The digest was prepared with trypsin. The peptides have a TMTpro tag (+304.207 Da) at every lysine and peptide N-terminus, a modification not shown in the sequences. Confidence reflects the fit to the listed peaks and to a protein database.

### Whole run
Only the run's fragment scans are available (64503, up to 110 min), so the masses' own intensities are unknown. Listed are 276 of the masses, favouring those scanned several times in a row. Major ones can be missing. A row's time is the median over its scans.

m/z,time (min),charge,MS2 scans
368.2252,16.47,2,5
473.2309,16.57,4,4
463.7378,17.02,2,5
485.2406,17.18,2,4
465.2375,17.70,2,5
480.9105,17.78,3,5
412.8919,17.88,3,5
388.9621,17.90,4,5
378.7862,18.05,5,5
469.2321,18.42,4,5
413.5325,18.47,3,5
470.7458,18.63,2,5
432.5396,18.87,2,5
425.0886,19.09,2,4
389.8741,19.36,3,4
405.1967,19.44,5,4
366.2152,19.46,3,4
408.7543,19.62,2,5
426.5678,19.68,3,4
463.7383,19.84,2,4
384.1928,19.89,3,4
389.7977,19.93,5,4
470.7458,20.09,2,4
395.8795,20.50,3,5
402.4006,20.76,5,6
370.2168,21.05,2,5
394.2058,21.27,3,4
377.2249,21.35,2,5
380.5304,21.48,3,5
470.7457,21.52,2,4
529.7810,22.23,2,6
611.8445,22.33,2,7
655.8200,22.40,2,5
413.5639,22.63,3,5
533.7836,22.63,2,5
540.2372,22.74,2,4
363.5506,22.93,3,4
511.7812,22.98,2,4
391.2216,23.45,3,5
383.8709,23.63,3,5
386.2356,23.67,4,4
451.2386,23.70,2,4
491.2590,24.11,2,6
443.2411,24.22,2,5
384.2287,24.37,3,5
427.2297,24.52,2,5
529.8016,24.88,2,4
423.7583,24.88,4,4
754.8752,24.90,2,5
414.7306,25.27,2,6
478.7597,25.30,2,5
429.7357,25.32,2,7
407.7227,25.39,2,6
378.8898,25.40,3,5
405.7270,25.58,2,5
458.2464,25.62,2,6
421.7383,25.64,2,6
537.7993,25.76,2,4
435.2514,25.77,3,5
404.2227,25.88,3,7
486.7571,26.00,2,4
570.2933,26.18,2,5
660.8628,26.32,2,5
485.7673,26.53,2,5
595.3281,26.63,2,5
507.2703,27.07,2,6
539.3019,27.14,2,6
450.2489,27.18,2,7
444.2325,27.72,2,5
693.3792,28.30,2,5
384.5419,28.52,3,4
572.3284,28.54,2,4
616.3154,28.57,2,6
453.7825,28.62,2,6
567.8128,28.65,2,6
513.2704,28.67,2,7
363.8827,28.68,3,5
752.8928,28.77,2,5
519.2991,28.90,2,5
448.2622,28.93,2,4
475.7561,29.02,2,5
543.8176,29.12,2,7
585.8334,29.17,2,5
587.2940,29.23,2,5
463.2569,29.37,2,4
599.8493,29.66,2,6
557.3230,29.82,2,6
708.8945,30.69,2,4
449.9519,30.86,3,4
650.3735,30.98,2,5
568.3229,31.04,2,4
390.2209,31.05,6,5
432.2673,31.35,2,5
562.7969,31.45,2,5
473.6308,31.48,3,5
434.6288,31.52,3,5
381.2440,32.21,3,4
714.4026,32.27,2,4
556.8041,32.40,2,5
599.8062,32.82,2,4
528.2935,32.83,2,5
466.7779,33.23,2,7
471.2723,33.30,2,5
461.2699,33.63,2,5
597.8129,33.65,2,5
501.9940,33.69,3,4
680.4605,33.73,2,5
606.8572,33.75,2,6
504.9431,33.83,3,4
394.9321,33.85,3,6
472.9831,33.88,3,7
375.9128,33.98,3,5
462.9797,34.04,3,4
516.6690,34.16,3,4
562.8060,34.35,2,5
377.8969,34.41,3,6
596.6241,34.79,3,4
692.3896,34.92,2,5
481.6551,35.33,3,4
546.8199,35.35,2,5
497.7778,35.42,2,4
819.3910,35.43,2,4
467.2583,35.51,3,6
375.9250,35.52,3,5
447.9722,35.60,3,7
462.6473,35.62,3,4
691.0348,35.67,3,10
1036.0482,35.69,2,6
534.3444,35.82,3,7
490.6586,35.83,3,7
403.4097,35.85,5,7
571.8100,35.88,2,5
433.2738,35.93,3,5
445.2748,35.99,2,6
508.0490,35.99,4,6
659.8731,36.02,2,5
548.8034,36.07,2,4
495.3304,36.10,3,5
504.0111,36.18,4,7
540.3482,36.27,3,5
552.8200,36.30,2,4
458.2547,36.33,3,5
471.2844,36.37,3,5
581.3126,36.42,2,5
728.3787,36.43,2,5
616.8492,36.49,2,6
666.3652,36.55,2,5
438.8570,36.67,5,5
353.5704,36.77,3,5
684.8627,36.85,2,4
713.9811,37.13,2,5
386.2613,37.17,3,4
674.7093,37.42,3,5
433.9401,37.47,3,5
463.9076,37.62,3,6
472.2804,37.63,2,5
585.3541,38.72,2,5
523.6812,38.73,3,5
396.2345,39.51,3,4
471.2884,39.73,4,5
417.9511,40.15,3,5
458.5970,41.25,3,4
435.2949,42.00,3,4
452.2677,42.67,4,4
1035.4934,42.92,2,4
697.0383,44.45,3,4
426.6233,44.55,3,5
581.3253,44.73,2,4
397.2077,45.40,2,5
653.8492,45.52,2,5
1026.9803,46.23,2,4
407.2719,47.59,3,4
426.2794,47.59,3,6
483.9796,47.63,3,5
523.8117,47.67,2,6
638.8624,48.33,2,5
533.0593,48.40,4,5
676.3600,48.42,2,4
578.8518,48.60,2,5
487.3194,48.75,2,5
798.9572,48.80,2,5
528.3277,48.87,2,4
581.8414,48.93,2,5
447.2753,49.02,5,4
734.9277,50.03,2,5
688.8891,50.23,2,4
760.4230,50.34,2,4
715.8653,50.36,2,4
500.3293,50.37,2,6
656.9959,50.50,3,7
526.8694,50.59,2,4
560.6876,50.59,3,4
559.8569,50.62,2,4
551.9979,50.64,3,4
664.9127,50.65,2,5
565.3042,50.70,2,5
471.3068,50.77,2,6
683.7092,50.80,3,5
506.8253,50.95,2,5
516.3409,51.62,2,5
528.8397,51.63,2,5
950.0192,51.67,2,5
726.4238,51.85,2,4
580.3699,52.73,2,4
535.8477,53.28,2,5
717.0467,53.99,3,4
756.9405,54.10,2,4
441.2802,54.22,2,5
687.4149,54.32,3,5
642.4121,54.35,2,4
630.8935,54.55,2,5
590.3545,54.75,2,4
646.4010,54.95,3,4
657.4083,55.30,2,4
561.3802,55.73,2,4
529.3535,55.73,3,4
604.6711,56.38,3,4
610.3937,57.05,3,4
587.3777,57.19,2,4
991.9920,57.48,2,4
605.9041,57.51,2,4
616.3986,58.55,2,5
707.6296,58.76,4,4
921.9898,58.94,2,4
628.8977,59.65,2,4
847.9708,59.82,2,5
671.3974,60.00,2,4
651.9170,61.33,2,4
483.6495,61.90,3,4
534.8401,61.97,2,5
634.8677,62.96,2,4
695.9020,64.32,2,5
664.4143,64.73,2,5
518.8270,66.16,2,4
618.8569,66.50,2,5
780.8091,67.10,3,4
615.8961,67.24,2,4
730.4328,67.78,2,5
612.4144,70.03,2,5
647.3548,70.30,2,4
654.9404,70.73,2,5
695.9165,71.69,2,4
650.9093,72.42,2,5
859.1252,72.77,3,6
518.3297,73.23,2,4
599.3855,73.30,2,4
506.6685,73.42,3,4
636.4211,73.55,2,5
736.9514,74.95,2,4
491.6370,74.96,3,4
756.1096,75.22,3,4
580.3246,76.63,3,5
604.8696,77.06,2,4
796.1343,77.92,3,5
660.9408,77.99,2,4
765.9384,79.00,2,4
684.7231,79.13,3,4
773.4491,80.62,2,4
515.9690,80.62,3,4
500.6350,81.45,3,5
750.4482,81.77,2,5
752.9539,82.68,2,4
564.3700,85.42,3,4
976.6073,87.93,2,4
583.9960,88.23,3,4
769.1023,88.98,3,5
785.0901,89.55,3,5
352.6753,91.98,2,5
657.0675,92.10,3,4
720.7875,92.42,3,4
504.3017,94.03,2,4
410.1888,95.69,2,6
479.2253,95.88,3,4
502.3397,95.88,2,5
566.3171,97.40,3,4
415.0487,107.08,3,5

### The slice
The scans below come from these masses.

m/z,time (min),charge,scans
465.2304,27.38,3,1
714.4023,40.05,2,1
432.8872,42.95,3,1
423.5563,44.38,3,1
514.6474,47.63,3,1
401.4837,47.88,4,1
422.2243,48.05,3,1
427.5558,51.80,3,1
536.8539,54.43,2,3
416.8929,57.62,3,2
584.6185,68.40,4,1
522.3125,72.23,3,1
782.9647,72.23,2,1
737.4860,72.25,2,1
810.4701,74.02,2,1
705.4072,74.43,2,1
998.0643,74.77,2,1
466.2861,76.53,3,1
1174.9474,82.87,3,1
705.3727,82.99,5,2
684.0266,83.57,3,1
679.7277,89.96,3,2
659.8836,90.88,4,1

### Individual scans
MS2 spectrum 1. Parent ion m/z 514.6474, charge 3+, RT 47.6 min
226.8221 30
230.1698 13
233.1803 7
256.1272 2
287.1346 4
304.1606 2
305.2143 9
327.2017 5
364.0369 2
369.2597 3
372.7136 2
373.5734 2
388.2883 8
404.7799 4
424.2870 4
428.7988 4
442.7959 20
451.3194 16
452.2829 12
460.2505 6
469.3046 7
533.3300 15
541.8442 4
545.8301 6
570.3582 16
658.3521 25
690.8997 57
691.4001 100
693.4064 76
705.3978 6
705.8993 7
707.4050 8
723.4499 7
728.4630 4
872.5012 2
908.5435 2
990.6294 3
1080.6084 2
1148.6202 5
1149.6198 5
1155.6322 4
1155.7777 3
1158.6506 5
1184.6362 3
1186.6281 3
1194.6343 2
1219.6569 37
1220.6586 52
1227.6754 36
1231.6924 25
Assignment: FKPTGVER (0.98)
Peak assignments: 287.1346 = y2-17, 304.1606 = y2, 305.2143 = cleaved tag, 424.2870 = a1, 442.7959 = b2^2, 452.2829 = b1, 460.2505 = y4, 533.3300 = b4-17^2, 541.8442 = b4^2, 545.8301 = y7^2, 570.3582 = b5^2, 658.3521 = y6

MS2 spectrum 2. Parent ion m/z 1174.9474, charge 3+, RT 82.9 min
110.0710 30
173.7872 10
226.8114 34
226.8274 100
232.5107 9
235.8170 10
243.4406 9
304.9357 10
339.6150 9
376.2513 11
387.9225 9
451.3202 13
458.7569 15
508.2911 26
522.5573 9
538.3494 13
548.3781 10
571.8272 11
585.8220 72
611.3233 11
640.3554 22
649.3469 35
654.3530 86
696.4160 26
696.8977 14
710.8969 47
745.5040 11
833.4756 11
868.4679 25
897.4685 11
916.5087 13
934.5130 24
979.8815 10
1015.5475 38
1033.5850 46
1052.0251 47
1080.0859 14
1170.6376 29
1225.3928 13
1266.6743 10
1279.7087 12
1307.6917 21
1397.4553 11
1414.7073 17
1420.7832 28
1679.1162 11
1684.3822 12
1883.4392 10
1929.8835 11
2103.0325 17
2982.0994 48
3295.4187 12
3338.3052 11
Assignment: ATGDIATVHHLPPTLMAQWYFGDASSK (0.99)
Peak assignments: 110.0710 = imm. H, 376.2513 = b1, 451.3202 = y1, 538.3494 = y2, 585.8220 = b9^2, 611.3233 = internal-PPTLMA, 649.3469 = b4, 654.3530 = b10^2, 696.4160 = y4, 710.8969 = b11^2, 833.4756 = b6, 868.4679 = y6, 916.5087 = b7-18, 934.5130 = b7, 1015.5475 = y7, 1033.5850 = b8, 1052.0251 = y16^2, 1080.0859 = b18^2, 1170.6376 = b9, 1279.7087 = a10, 1307.6917 = b10, 1420.7832 = b11, 2103.0325 = y16

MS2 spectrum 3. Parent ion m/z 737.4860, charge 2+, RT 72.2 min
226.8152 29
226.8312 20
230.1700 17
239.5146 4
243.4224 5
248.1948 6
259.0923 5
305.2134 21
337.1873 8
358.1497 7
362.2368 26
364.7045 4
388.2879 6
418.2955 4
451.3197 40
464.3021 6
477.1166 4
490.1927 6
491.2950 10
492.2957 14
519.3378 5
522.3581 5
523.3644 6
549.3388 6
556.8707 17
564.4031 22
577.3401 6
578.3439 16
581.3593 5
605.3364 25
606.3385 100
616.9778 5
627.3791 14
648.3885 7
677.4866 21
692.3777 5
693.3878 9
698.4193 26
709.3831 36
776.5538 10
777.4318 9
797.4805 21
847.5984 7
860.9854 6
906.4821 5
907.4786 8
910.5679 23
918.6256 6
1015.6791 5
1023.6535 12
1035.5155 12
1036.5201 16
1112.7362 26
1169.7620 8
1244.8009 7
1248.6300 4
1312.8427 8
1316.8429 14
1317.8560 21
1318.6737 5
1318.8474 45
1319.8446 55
Assignment: HLLELIK (0.35); alternatively HILELLK (0.35); alternatively something else (0.30)
Peak assignments (first sequence): 305.2134 = cleaved tag, 451.3197 = y1, 564.4031 = y2, 677.4866 = y3, 797.4805 = b4, 910.5679 = b5, 1015.6791 = y6-17, 1023.6535 = b6

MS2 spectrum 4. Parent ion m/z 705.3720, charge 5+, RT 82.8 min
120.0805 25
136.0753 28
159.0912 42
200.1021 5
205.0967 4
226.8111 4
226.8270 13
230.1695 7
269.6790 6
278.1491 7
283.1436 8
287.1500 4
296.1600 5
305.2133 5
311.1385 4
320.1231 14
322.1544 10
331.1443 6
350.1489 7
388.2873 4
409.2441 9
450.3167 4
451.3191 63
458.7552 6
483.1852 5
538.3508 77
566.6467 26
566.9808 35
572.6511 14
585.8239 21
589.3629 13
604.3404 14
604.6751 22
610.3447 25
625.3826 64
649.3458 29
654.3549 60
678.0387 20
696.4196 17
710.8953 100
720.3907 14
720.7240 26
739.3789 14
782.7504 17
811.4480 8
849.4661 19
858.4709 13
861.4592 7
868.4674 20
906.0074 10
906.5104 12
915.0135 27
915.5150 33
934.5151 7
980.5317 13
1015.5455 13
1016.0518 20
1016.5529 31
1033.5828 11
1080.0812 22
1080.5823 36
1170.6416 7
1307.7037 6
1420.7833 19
Same neutral mass as scan 2, at another charge and at about the same time. Recurring here: scan 2's b10^2, b11, b11^2, b18^2, y1, y2, y4 and y6.
Assignment: ATGDIATVHHLPPTLMAQWYFGDASSK (0.99)
Peak assignments: 120.0805 = imm. F, 136.0753 = imm. Y, 159.0912 = imm. W, 200.1021 = internal-AQ, 205.0967 = internal-FG, 269.6790 = y2^2, 278.1491 = internal-PPT-18, 283.1436 = internal-YF-28, 296.1600 = internal-PPT, 305.2133 = cleaved tag, 311.1385 = internal-YF, 320.1231 = internal-FGD, 322.1544 = internal-WY-28, 331.1443 = internal-MAQ, 350.1489 = internal-WY, 409.2441 = internal-LPPT, 451.3191 = y1, 483.1852 = internal-YFGD, 538.3508 = y2, 572.6511 = b14^3, 585.8239 = b9^2, 610.3447 = b15^3, 625.3826 = y3, 649.3458 = b4, 654.3549 = b10^2, 696.4196 = y4, 710.8953 = b11^2, 720.3907 = b18^3, 720.7240 = b18^3 isotope, 811.4480 = y5, 849.4661 = b14-18^2, 858.4709 = b14^2, 868.4674 = y6, 906.0074 = b15-18^2, 906.5104 = b15-18^2 isotope, 915.0135 = b15^2, 915.5150 = b15^2 isotope, 934.5151 = b7, 980.5317 = b16^2, 1016.0518 = b17^2, 1016.5529 = b17^2 isotope, 1033.5828 = b8, 1080.0812 = b18^2, 1080.5823 = b18^2 isotope, 1170.6416 = b9, 1307.7037 = b10, 1420.7833 = b11

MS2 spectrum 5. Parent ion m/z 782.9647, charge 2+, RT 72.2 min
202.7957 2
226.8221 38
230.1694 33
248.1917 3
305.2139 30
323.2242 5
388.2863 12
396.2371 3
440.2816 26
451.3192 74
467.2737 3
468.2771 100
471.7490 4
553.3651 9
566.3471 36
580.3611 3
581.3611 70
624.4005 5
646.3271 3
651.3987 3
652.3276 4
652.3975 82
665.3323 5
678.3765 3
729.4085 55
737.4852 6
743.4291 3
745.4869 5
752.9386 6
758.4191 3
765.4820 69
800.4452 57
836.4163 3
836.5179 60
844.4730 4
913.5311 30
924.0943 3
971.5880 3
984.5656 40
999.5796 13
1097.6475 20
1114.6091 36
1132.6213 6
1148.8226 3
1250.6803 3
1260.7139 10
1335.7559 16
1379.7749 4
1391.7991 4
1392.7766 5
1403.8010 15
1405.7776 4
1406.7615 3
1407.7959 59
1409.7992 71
Assignment: YIALAYDK (0.99)
Peak assignments: 305.2139 = cleaved tag, 440.2816 = a1, 451.3192 = y1, 468.2771 = b1, 553.3651 = a2, 566.3471 = y2, 581.3611 = b2, 624.4005 = a3, 652.3975 = b3, 729.4085 = y3, 737.4852 = a4, 765.4820 = b4, 800.4452 = y4, 836.5179 = b5, 913.5311 = y5, 971.5880 = a6, 984.5656 = y6, 999.5796 = b6, 1097.6475 = y7, 1114.6091 = b7

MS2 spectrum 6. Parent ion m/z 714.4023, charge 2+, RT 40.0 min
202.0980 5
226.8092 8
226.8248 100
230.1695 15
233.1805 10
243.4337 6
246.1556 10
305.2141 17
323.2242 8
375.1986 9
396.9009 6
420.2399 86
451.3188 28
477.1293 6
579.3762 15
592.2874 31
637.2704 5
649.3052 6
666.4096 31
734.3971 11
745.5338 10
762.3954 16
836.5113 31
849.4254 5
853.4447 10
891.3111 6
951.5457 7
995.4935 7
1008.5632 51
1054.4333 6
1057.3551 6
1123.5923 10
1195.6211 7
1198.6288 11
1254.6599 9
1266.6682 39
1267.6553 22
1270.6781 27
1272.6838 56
Assignment: N(+0.98)GDGISQK (0.70); alternatively N(+0.98)GDGLSQK (0.25)
Peak assignments (first sequence): 305.2141 = cleaved tag, 420.2399 = b1, 451.3188 = y1, 579.3762 = y2, 592.2874 = b3, 649.3052 = b4, 666.4096 = y3, 734.3971 = a5, 762.3954 = b5, 836.5113 = y5, 849.4254 = b6, 951.5457 = y6, 1008.5632 = y7

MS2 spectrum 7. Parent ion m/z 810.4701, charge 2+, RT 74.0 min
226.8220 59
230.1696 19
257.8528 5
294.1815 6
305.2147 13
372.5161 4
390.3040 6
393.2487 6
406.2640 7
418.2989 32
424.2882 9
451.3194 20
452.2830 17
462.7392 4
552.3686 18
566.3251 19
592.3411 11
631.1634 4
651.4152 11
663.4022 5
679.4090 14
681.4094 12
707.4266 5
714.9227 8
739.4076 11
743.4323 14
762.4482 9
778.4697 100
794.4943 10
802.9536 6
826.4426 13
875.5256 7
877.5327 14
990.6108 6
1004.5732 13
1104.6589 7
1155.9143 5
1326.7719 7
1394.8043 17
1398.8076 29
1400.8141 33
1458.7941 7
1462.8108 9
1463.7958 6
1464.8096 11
Assignment: FNLM(+15.99)LETK (0.99)
Peak assignments: 305.2147 = cleaved tag, 424.2882 = a1, 451.3194 = y1, 452.2830 = b1, 552.3686 = y2, 566.3251 = b2, 651.4152 = a3, 663.4022 = y3-18, 679.4090 = b3, 681.4094 = y3, 762.4482 = b4-64, 778.4697 = precursor-64^2, 794.4943 = y4, 826.4426 = b4, 875.5256 = b5-64, 877.5327 = y5-64, 990.6108 = y6-64, 1004.5732 = b6-64, 1104.6589 = y7-64

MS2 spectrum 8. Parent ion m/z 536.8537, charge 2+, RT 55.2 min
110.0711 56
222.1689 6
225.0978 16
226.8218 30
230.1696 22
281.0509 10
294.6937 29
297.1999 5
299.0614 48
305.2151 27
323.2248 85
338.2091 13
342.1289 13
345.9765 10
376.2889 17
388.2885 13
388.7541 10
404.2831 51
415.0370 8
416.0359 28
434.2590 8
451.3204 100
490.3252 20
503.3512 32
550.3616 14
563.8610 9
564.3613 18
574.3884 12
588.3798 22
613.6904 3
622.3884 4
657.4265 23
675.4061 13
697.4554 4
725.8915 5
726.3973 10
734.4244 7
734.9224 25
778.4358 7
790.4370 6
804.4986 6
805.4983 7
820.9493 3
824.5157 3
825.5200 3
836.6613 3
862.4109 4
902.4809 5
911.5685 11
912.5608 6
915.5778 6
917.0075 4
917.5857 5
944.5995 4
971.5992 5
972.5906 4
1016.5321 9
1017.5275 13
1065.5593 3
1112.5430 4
Assignment: unidentified

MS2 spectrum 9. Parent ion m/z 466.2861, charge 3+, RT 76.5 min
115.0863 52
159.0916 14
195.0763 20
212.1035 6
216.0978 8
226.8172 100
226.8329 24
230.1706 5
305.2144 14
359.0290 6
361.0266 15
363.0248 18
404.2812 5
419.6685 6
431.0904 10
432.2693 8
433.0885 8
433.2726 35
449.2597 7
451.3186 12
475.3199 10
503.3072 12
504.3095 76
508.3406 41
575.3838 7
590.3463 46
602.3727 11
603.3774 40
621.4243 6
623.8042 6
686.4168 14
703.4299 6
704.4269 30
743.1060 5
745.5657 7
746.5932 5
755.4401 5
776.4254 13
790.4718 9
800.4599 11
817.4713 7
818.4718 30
Assignment: VADWLGK (0.99)
Peak assignments: 159.0916 = imm. W, 305.2144 = cleaved tag, 404.2812 = b1, 451.3186 = y1, 475.3199 = b2, 508.3406 = y2, 590.3463 = b3, 621.4243 = y3, 776.4254 = b4, 790.4718 = y4-17

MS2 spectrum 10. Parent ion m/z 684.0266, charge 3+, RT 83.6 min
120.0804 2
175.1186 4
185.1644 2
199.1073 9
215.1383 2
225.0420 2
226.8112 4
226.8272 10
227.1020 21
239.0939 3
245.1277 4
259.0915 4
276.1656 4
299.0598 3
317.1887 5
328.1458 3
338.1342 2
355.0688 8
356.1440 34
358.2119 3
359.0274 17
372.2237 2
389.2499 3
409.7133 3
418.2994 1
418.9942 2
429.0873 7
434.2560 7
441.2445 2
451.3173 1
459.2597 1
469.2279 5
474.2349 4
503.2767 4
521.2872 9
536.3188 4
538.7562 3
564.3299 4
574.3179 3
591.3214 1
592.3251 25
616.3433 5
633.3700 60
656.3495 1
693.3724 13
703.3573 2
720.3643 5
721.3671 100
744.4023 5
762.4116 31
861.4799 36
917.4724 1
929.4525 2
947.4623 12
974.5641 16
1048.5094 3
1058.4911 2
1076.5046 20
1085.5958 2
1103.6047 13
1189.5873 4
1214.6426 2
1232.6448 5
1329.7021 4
Assignment: ESAEPEELVEPFLTR (0.99)
Peak assignments: 120.0804 = imm. F, 175.1186 = y1, 199.1073 = internal-EP-28, 215.1383 = internal-LT, 227.1020 = internal-EP, 245.1277 = internal-PF, 259.0915 = internal-EE, 276.1656 = y2, 317.1887 = y5^2, 338.1342 = internal-EPE-18, 356.1440 = internal-EPE, 358.2119 = internal-PFL, 372.2237 = y3-17, 389.2499 = y3, 434.2560 = b1, 459.2597 = internal-PFLT, 469.2279 = internal-PEEL, 503.2767 = b2-18, 521.2872 = b2, 536.3188 = y4, 564.3299 = a3, 574.3179 = b3-18, 592.3251 = b3, 616.3433 = y5-17, 633.3700 = y5, 656.3495 = y11-18^2, 693.3724 = a4, 703.3573 = b4-18, 721.3671 = b4, 744.4023 = y6-18, 762.4116 = y6, 861.4799 = y7, 929.4525 = b6-18, 947.4623 = b6, 974.5641 = y8, 1048.5094 = a7, 1058.4911 = b7-18, 1076.5046 = b7, 1085.5958 = y9-18, 1103.6047 = y9, 1189.5873 = b8, 1214.6426 = y10-18, 1232.6448 = y10, 1329.7021 = y11

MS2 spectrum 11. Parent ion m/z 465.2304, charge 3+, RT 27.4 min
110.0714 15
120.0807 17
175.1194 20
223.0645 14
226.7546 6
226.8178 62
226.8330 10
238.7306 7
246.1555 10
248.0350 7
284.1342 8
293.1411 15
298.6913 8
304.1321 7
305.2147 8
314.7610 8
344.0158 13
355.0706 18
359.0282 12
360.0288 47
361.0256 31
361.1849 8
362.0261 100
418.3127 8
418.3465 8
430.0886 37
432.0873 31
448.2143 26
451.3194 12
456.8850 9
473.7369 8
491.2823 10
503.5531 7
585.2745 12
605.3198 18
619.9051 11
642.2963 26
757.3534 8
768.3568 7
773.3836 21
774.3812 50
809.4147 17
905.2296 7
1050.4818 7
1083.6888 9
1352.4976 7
Assignment: GEGGFGHSGRQ(+0.98) (0.99)
Peak assignments: 110.0714 = imm. H, 120.0807 = imm. F, 284.1342 = y5-18^2, 293.1411 = y5^2, 305.2147 = cleaved tag, 361.1849 = y3, 448.2143 = y4, 473.7369 = b7^2, 491.2823 = b2, 585.2745 = y5, 605.3198 = b4, 642.2963 = y6, 809.4147 = b6

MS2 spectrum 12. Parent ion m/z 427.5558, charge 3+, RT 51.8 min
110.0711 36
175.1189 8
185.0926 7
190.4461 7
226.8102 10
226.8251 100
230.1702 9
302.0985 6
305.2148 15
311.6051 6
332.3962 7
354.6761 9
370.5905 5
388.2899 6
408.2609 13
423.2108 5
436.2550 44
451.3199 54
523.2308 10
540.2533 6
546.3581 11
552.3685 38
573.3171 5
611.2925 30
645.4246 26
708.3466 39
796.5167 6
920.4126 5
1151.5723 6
Assignment: MHPAW(+31.99)FR (0.90)
Peak assignments: 110.0711 = imm. H, 175.1189 = y1, 305.2148 = cleaved tag, 354.6761 = y5^2, 408.2609 = a1, 423.2108 = y6^2, 436.2550 = b1, 523.2308 = y3-17, 540.2533 = y3, 573.3171 = b2, 611.2925 = y4, 708.3466 = y5

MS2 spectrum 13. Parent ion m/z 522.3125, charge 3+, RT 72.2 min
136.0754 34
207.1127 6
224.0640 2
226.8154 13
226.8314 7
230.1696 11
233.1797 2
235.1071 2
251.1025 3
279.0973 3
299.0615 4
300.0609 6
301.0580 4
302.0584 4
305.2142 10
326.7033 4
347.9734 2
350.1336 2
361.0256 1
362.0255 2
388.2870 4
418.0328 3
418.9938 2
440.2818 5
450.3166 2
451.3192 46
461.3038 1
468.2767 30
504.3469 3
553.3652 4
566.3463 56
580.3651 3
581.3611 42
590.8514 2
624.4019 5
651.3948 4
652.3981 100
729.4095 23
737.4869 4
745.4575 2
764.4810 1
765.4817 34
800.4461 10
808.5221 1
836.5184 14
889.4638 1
Same neutral mass as scan 5, in a different charge state and at about the same time. Recurring here: scan 5's b2, b3, b4, b5, y1, y2, y3 and y4.
Assignment: YIALAYDK (0.99)
Peak assignments: 136.0754 = imm. Y, 207.1127 = internal-AY-28, 235.1071 = internal-AY, 251.1025 = internal-YD-28, 279.0973 = internal-YD, 305.2142 = cleaved tag, 350.1336 = internal-AYD, 440.2818 = a1, 451.3192 = y1, 468.2767 = b1, 553.3652 = a2, 566.3463 = y2, 581.3611 = b2, 624.4019 = a3, 652.3981 = b3, 729.4095 = y3, 737.4869 = a4, 765.4817 = b4, 800.4461 = y4, 808.5221 = a5, 836.5184 = b5

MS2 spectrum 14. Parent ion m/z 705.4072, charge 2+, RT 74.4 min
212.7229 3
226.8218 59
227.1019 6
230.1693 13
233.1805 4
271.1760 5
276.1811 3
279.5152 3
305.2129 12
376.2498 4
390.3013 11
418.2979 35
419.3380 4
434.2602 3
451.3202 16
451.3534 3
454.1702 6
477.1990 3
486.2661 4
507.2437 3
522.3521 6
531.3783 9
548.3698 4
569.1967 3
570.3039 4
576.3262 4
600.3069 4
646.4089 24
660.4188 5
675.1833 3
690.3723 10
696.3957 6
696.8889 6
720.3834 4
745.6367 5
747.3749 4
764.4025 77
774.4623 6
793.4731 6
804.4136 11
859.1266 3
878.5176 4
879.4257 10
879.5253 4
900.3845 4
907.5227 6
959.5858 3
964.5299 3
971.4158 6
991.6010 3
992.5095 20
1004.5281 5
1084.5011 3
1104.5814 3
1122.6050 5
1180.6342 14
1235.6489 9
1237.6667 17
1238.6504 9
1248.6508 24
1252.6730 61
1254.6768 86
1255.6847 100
Assignment: LIDFNGGTLR (0.99)
Peak assignments: 271.1760 = y2-17, 305.2129 = cleaved tag, 390.3013 = a1, 418.2979 = b1, 486.2661 = y5-17, 531.3783 = b2, 600.3069 = y6-17, 646.4089 = b3, 696.3957 = precursor-18^2, 696.8889 = precursor-17^2, 747.3749 = y7-17, 764.4025 = y7, 793.4731 = b4, 879.4257 = y8, 879.5253 = a5, 907.5227 = b5, 964.5299 = b6, 992.5095 = y9, 1004.5281 = b7-17, 1104.5814 = b8-18, 1122.6050 = b8
Likely interfering peptide: ILENLAK [z=2] - 451.3202 = y1, 522.3521 = y2, 660.4188 = b3, 774.4623 = b4, 878.5176 = y5, 991.6010 = y6

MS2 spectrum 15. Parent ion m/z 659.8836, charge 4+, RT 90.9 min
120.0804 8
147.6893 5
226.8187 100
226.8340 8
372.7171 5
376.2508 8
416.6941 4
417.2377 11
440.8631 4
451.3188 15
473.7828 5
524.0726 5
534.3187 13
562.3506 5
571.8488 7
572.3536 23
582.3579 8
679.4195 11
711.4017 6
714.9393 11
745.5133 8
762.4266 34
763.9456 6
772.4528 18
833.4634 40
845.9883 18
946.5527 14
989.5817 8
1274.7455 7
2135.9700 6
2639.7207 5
Assignment: ATGLDALFDATIKEMK (0.60); alternatively ATGLDALFDATLKEMK (0.35)
Peak assignments (first sequence): 120.0804 = imm. F, 376.2508 = b1, 451.3188 = y1, 534.3187 = b3, 562.3506 = internal-KE, 572.3536 = y4^2, 582.3579 = y2, 679.4195 = y6^2, 711.4017 = y3, 714.9393 = y7^2, 762.4266 = b5, 763.9456 = y8-17^2, 772.4528 = y8^2, 833.4634 = b6, 845.9883 = y9^2, 946.5527 = b7

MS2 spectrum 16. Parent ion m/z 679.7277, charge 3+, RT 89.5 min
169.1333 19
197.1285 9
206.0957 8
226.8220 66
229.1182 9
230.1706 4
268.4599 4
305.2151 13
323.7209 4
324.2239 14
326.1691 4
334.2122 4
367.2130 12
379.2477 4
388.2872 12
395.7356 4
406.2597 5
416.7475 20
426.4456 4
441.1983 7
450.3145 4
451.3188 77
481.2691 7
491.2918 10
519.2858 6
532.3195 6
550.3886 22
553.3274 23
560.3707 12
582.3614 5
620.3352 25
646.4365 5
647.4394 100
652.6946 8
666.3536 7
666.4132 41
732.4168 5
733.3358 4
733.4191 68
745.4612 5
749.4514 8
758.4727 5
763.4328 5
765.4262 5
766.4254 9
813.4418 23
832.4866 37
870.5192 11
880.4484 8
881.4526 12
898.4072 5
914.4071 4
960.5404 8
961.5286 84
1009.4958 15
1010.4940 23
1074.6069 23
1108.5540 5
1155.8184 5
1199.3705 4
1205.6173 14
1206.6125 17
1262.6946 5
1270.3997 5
Assignment: WELVELMGQPVK (0.99)
Peak assignments: 169.1333 = internal-PV-28, 197.1285 = internal-PV, 229.1182 = internal-VE, 305.2151 = cleaved tag, 324.2239 = y3^2, 451.3188 = y1, 491.2918 = b1, 550.3886 = y2, 620.3352 = b2, 647.4394 = y3, 733.4191 = b3, 758.4727 = y4-17, 765.4262 = y11-17^2, 832.4866 = b4, 961.5286 = b5, 1074.6069 = b6

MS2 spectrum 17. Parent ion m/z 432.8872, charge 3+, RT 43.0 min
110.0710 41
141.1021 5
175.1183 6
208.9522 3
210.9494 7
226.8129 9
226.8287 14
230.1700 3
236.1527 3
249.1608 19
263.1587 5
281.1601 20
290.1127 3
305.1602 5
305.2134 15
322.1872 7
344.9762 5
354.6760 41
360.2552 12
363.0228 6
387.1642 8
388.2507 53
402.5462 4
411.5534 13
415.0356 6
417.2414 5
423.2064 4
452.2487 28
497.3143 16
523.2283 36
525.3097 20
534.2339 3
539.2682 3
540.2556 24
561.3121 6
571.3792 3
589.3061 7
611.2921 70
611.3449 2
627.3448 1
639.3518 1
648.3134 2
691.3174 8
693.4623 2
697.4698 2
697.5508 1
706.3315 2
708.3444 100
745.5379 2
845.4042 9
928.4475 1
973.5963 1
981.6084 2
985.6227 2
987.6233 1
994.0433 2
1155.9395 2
Against scan 12, the neutral mass is about 15.99 Da heavier. Recurring here: scan 12's y1, y3, y4, y5, y5^2 and y6^2. Shifted by that mass: that scan's b1 to 452.2487, b2 to 589.3061.
Assignment: M(+15.99)HPAW(+31.99)FR (0.90)
Peak assignments: 110.0710 = imm. H, 175.1183 = y1, 290.1127 = internal-AW(+31.99), 305.1602 = y2-17, 305.2134 = cleaved tag, 322.1872 = y2, 354.6760 = y5^2, 387.1642 = internal-PAW(+31.99), 411.5534 = precursor-64^3, 423.2064 = y6^2, 452.2487 = b1, 523.2283 = y3-17, 525.3097 = b2-64, 534.2339 = internal-PAW(+31.99)F, 540.2556 = y3, 561.3121 = a2, 589.3061 = b2, 611.2921 = y4, 691.3174 = y5-17, 708.3444 = y5, 845.4042 = y6

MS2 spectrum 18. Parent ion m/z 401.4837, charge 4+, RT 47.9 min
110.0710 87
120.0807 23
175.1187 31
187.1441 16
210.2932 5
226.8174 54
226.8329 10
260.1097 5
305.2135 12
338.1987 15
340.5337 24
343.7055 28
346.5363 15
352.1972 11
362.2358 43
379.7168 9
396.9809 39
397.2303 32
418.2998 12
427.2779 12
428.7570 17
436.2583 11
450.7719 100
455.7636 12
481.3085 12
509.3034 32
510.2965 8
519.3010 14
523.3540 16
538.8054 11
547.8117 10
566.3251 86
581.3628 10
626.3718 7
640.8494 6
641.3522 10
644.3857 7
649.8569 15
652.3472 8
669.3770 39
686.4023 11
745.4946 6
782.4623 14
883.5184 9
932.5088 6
Assignment: GFGHTLGNALRR (0.99)
Peak assignments: 110.0710 = imm. H, 120.0807 = imm. F, 175.1187 = y1, 305.2135 = cleaved tag, 343.7055 = y6^2, 346.5363 = y9^3, 352.1972 = b4^2, 362.2358 = b1, 396.9809 = precursor-18^4, 397.2303 = precursor-17^4, 427.2779 = y3-17, 450.7719 = y8^2, 481.3085 = a2, 509.3034 = b2, 510.2965 = y9-18^2, 519.3010 = y9^2, 538.8054 = y10-18^2, 547.8117 = y10^2, 566.3251 = b3, 669.3770 = y6-17, 686.4023 = y6, 782.4623 = y7-17

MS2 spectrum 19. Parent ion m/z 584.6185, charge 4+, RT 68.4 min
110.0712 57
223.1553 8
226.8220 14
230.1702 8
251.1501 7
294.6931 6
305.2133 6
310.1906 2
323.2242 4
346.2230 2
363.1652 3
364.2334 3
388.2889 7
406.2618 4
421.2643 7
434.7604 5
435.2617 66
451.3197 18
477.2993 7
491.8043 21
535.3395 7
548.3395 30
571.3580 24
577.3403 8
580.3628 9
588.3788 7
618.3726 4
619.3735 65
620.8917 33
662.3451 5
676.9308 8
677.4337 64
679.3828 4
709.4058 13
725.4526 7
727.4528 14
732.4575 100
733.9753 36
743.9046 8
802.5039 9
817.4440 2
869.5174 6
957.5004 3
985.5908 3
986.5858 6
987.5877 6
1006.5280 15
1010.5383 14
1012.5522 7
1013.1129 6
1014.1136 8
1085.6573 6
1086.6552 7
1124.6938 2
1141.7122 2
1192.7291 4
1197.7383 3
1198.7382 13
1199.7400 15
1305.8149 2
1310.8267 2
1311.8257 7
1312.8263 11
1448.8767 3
Assignment: TAAALHILVKEEK (0.99)
Peak assignments: 110.0712 = imm. H, 223.1553 = internal-LH-28, 251.1501 = internal-LH, 305.2133 = cleaved tag, 364.2334 = internal-LHI, 406.2618 = b1, 435.2617 = b6^2, 451.3197 = y1, 477.2993 = b2, 491.8043 = b7^2, 535.3395 = y8^3, 548.3395 = b3, 571.3580 = y4^2, 580.3628 = y2, 619.3735 = b4, 620.8917 = y5^2, 677.4337 = y6^2, 709.4058 = y3, 732.4575 = b5, 733.9753 = y7^2, 802.5039 = y8^2, 869.5174 = b6, 1141.7122 = y4

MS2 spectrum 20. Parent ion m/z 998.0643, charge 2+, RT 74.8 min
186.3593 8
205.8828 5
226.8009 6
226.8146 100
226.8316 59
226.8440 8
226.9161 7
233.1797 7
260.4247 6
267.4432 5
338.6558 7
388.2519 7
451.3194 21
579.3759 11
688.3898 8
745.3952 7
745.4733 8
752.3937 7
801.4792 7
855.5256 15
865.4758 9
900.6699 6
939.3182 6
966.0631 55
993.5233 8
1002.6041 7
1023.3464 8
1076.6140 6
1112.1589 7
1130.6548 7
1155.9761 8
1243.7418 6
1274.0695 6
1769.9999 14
Assignment: M(+15.99)ATQIGAFYLQK (0.99)
Peak assignments: 451.3194 = y1, 579.3759 = y2, 688.3898 = b4-64, 752.3937 = b4, 801.4792 = b5-64, 855.5256 = y4, 865.4758 = b5, 966.0631 = precursor-64^2, 993.5233 = b7, 1002.6041 = y5, 1130.6548 = y7, 1243.7418 = y8

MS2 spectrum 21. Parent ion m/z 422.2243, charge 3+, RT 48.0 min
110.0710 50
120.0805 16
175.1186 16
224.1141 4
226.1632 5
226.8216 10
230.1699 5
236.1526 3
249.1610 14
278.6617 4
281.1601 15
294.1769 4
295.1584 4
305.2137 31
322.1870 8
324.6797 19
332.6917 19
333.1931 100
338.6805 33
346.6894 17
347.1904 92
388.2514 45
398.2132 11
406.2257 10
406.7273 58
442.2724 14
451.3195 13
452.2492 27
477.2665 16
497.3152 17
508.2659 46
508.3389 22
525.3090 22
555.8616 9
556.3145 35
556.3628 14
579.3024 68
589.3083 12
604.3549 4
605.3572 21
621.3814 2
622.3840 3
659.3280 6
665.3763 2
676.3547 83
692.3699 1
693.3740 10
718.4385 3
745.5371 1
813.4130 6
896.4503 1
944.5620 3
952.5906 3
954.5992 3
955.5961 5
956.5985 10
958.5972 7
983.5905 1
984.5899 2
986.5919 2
Against scan 17, this peptide measures about 31.99 Da lighter. The peaks in common include that scan's b1, b2, y1 and y2. Moved by the same mass, divided by the ion's charge: that scan's y3 to 508.2659, y4 to 579.3024, y5 to 676.3547, y5^2 to 338.6805, y6 to 813.4130.
Assignment: M(+15.99)HPAWFR (0.99)
Peak assignments: 110.0710 = imm. H, 120.0805 = imm. F, 175.1186 = y1, 295.1584 = b2^2, 305.2137 = cleaved tag, 322.1870 = y2, 338.6805 = y5^2, 452.2492 = b1, 508.2659 = y3, 525.3090 = b2-64, 579.3024 = y4, 589.3083 = b2, 659.3280 = y5-17, 676.3547 = y5, 813.4130 = y6

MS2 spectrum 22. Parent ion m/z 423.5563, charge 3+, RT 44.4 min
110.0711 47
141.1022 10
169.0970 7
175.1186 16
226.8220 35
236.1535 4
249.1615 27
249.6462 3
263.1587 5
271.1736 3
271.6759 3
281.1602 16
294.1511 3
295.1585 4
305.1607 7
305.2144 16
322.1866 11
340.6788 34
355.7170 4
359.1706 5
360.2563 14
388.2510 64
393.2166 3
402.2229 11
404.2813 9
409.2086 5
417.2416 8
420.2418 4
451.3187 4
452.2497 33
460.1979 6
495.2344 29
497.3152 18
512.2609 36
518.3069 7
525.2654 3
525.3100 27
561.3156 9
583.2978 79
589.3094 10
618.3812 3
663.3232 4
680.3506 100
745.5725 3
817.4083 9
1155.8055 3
Compared with scan 21, the neutral mass is about 4.00 Da heavier. Shared peaks include scan 21's b1, b2, b2^2, y1 and y2. Moved by the same mass, divided by the ion's charge: scan 21's y3 to 512.2609, y4 to 583.2978, y5 to 680.3506, y5^2 to 340.6788, y6 to 817.4083.
Assignment: M(+15.99)HPAW(+3.99)FR (0.90)
Peak assignments: 110.0711 = imm. H, 141.1022 = internal-PA-28, 169.0970 = internal-PA, 175.1186 = y1, 295.1585 = b2^2, 305.1607 = y2-17, 305.2144 = cleaved tag, 322.1866 = y2, 340.6788 = y5^2, 359.1706 = internal-PAW(+3.99), 402.2229 = precursor-64^3, 409.2086 = y6^2, 452.2497 = b1, 495.2344 = y3-17, 512.2609 = y3, 525.3100 = b2-64, 561.3156 = a2, 583.2978 = y4, 589.3094 = b2, 663.3232 = y5-17, 680.3506 = y5, 817.4083 = y6

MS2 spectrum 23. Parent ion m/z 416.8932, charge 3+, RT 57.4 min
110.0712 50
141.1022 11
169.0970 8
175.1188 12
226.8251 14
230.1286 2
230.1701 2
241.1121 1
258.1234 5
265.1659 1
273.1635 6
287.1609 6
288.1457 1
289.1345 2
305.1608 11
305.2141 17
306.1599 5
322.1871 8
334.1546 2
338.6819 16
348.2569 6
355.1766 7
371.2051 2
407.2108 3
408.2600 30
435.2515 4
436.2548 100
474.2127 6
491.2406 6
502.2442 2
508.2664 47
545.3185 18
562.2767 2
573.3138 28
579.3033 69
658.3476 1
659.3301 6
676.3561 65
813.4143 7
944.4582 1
Relative to scan 21, the neutral mass is about 15.99 Da lighter. Recurring here: that scan's y1, y2, y3, y4, y5, y5^2 and y6. Shifted by that mass, divided by the ion's charge: scan 21's b1 to 436.2548, b2 to 573.3138, b2^2 to 287.1609.
Assignment: MHPAWFR (0.99)
Peak assignments: 110.0712 = imm. H, 141.1022 = internal-PA-28, 169.0970 = internal-PA, 175.1188 = y1, 230.1286 = internal-AW-28, 258.1234 = internal-AW, 287.1609 = b2^2, 305.1608 = y2-17, 305.2141 = cleaved tag, 306.1599 = internal-WF-28, 322.1871 = y2, 334.1546 = internal-WF, 338.6819 = y5^2, 355.1766 = internal-PAW, 371.2051 = b4^2, 407.2108 = y6^2, 408.2600 = a1, 436.2548 = b1, 491.2406 = y3-17, 502.2442 = internal-PAWF, 508.2664 = y3, 545.3185 = a2, 562.2767 = y4-17, 573.3138 = b2, 579.3033 = y4, 659.3301 = y5-17, 676.3561 = y5, 813.4143 = y6

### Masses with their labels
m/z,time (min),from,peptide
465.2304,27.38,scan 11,GEGGFGHSGRQ(+0.98)
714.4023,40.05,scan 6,N(+0.98)GDGISQK (I or L uncertain)
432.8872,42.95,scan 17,M(+15.99)HPAW(+31.99)FR
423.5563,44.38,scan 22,M(+15.99)HPAW(+3.99)FR
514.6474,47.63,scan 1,FKPTGVER
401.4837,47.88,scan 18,GFGHTLGNALRR
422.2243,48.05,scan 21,M(+15.99)HPAWFR
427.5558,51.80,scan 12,MHPAW(+31.99)FR
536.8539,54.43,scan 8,unlabelled
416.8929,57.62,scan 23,MHPAWFR
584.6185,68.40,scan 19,TAAALHILVKEEK
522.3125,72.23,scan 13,YIALAYDK
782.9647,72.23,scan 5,YIALAYDK
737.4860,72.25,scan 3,HLLELIK (only a guess)
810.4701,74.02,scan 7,FNLM(+15.99)LETK
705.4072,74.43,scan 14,LIDFNGGTLR
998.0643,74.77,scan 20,M(+15.99)ATQIGAFYLQK
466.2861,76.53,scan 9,VADWLGK
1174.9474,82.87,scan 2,ATGDIATVHHLPPTLMAQWYFGDASSK
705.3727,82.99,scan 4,ATGDIATVHHLPPTLMAQWYFGDASSK
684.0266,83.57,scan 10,ESAEPEELVEPFLTR
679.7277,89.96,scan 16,WELVELMGQPVK
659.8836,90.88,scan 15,ATGLDALFDATIKEMK (I or L uncertain)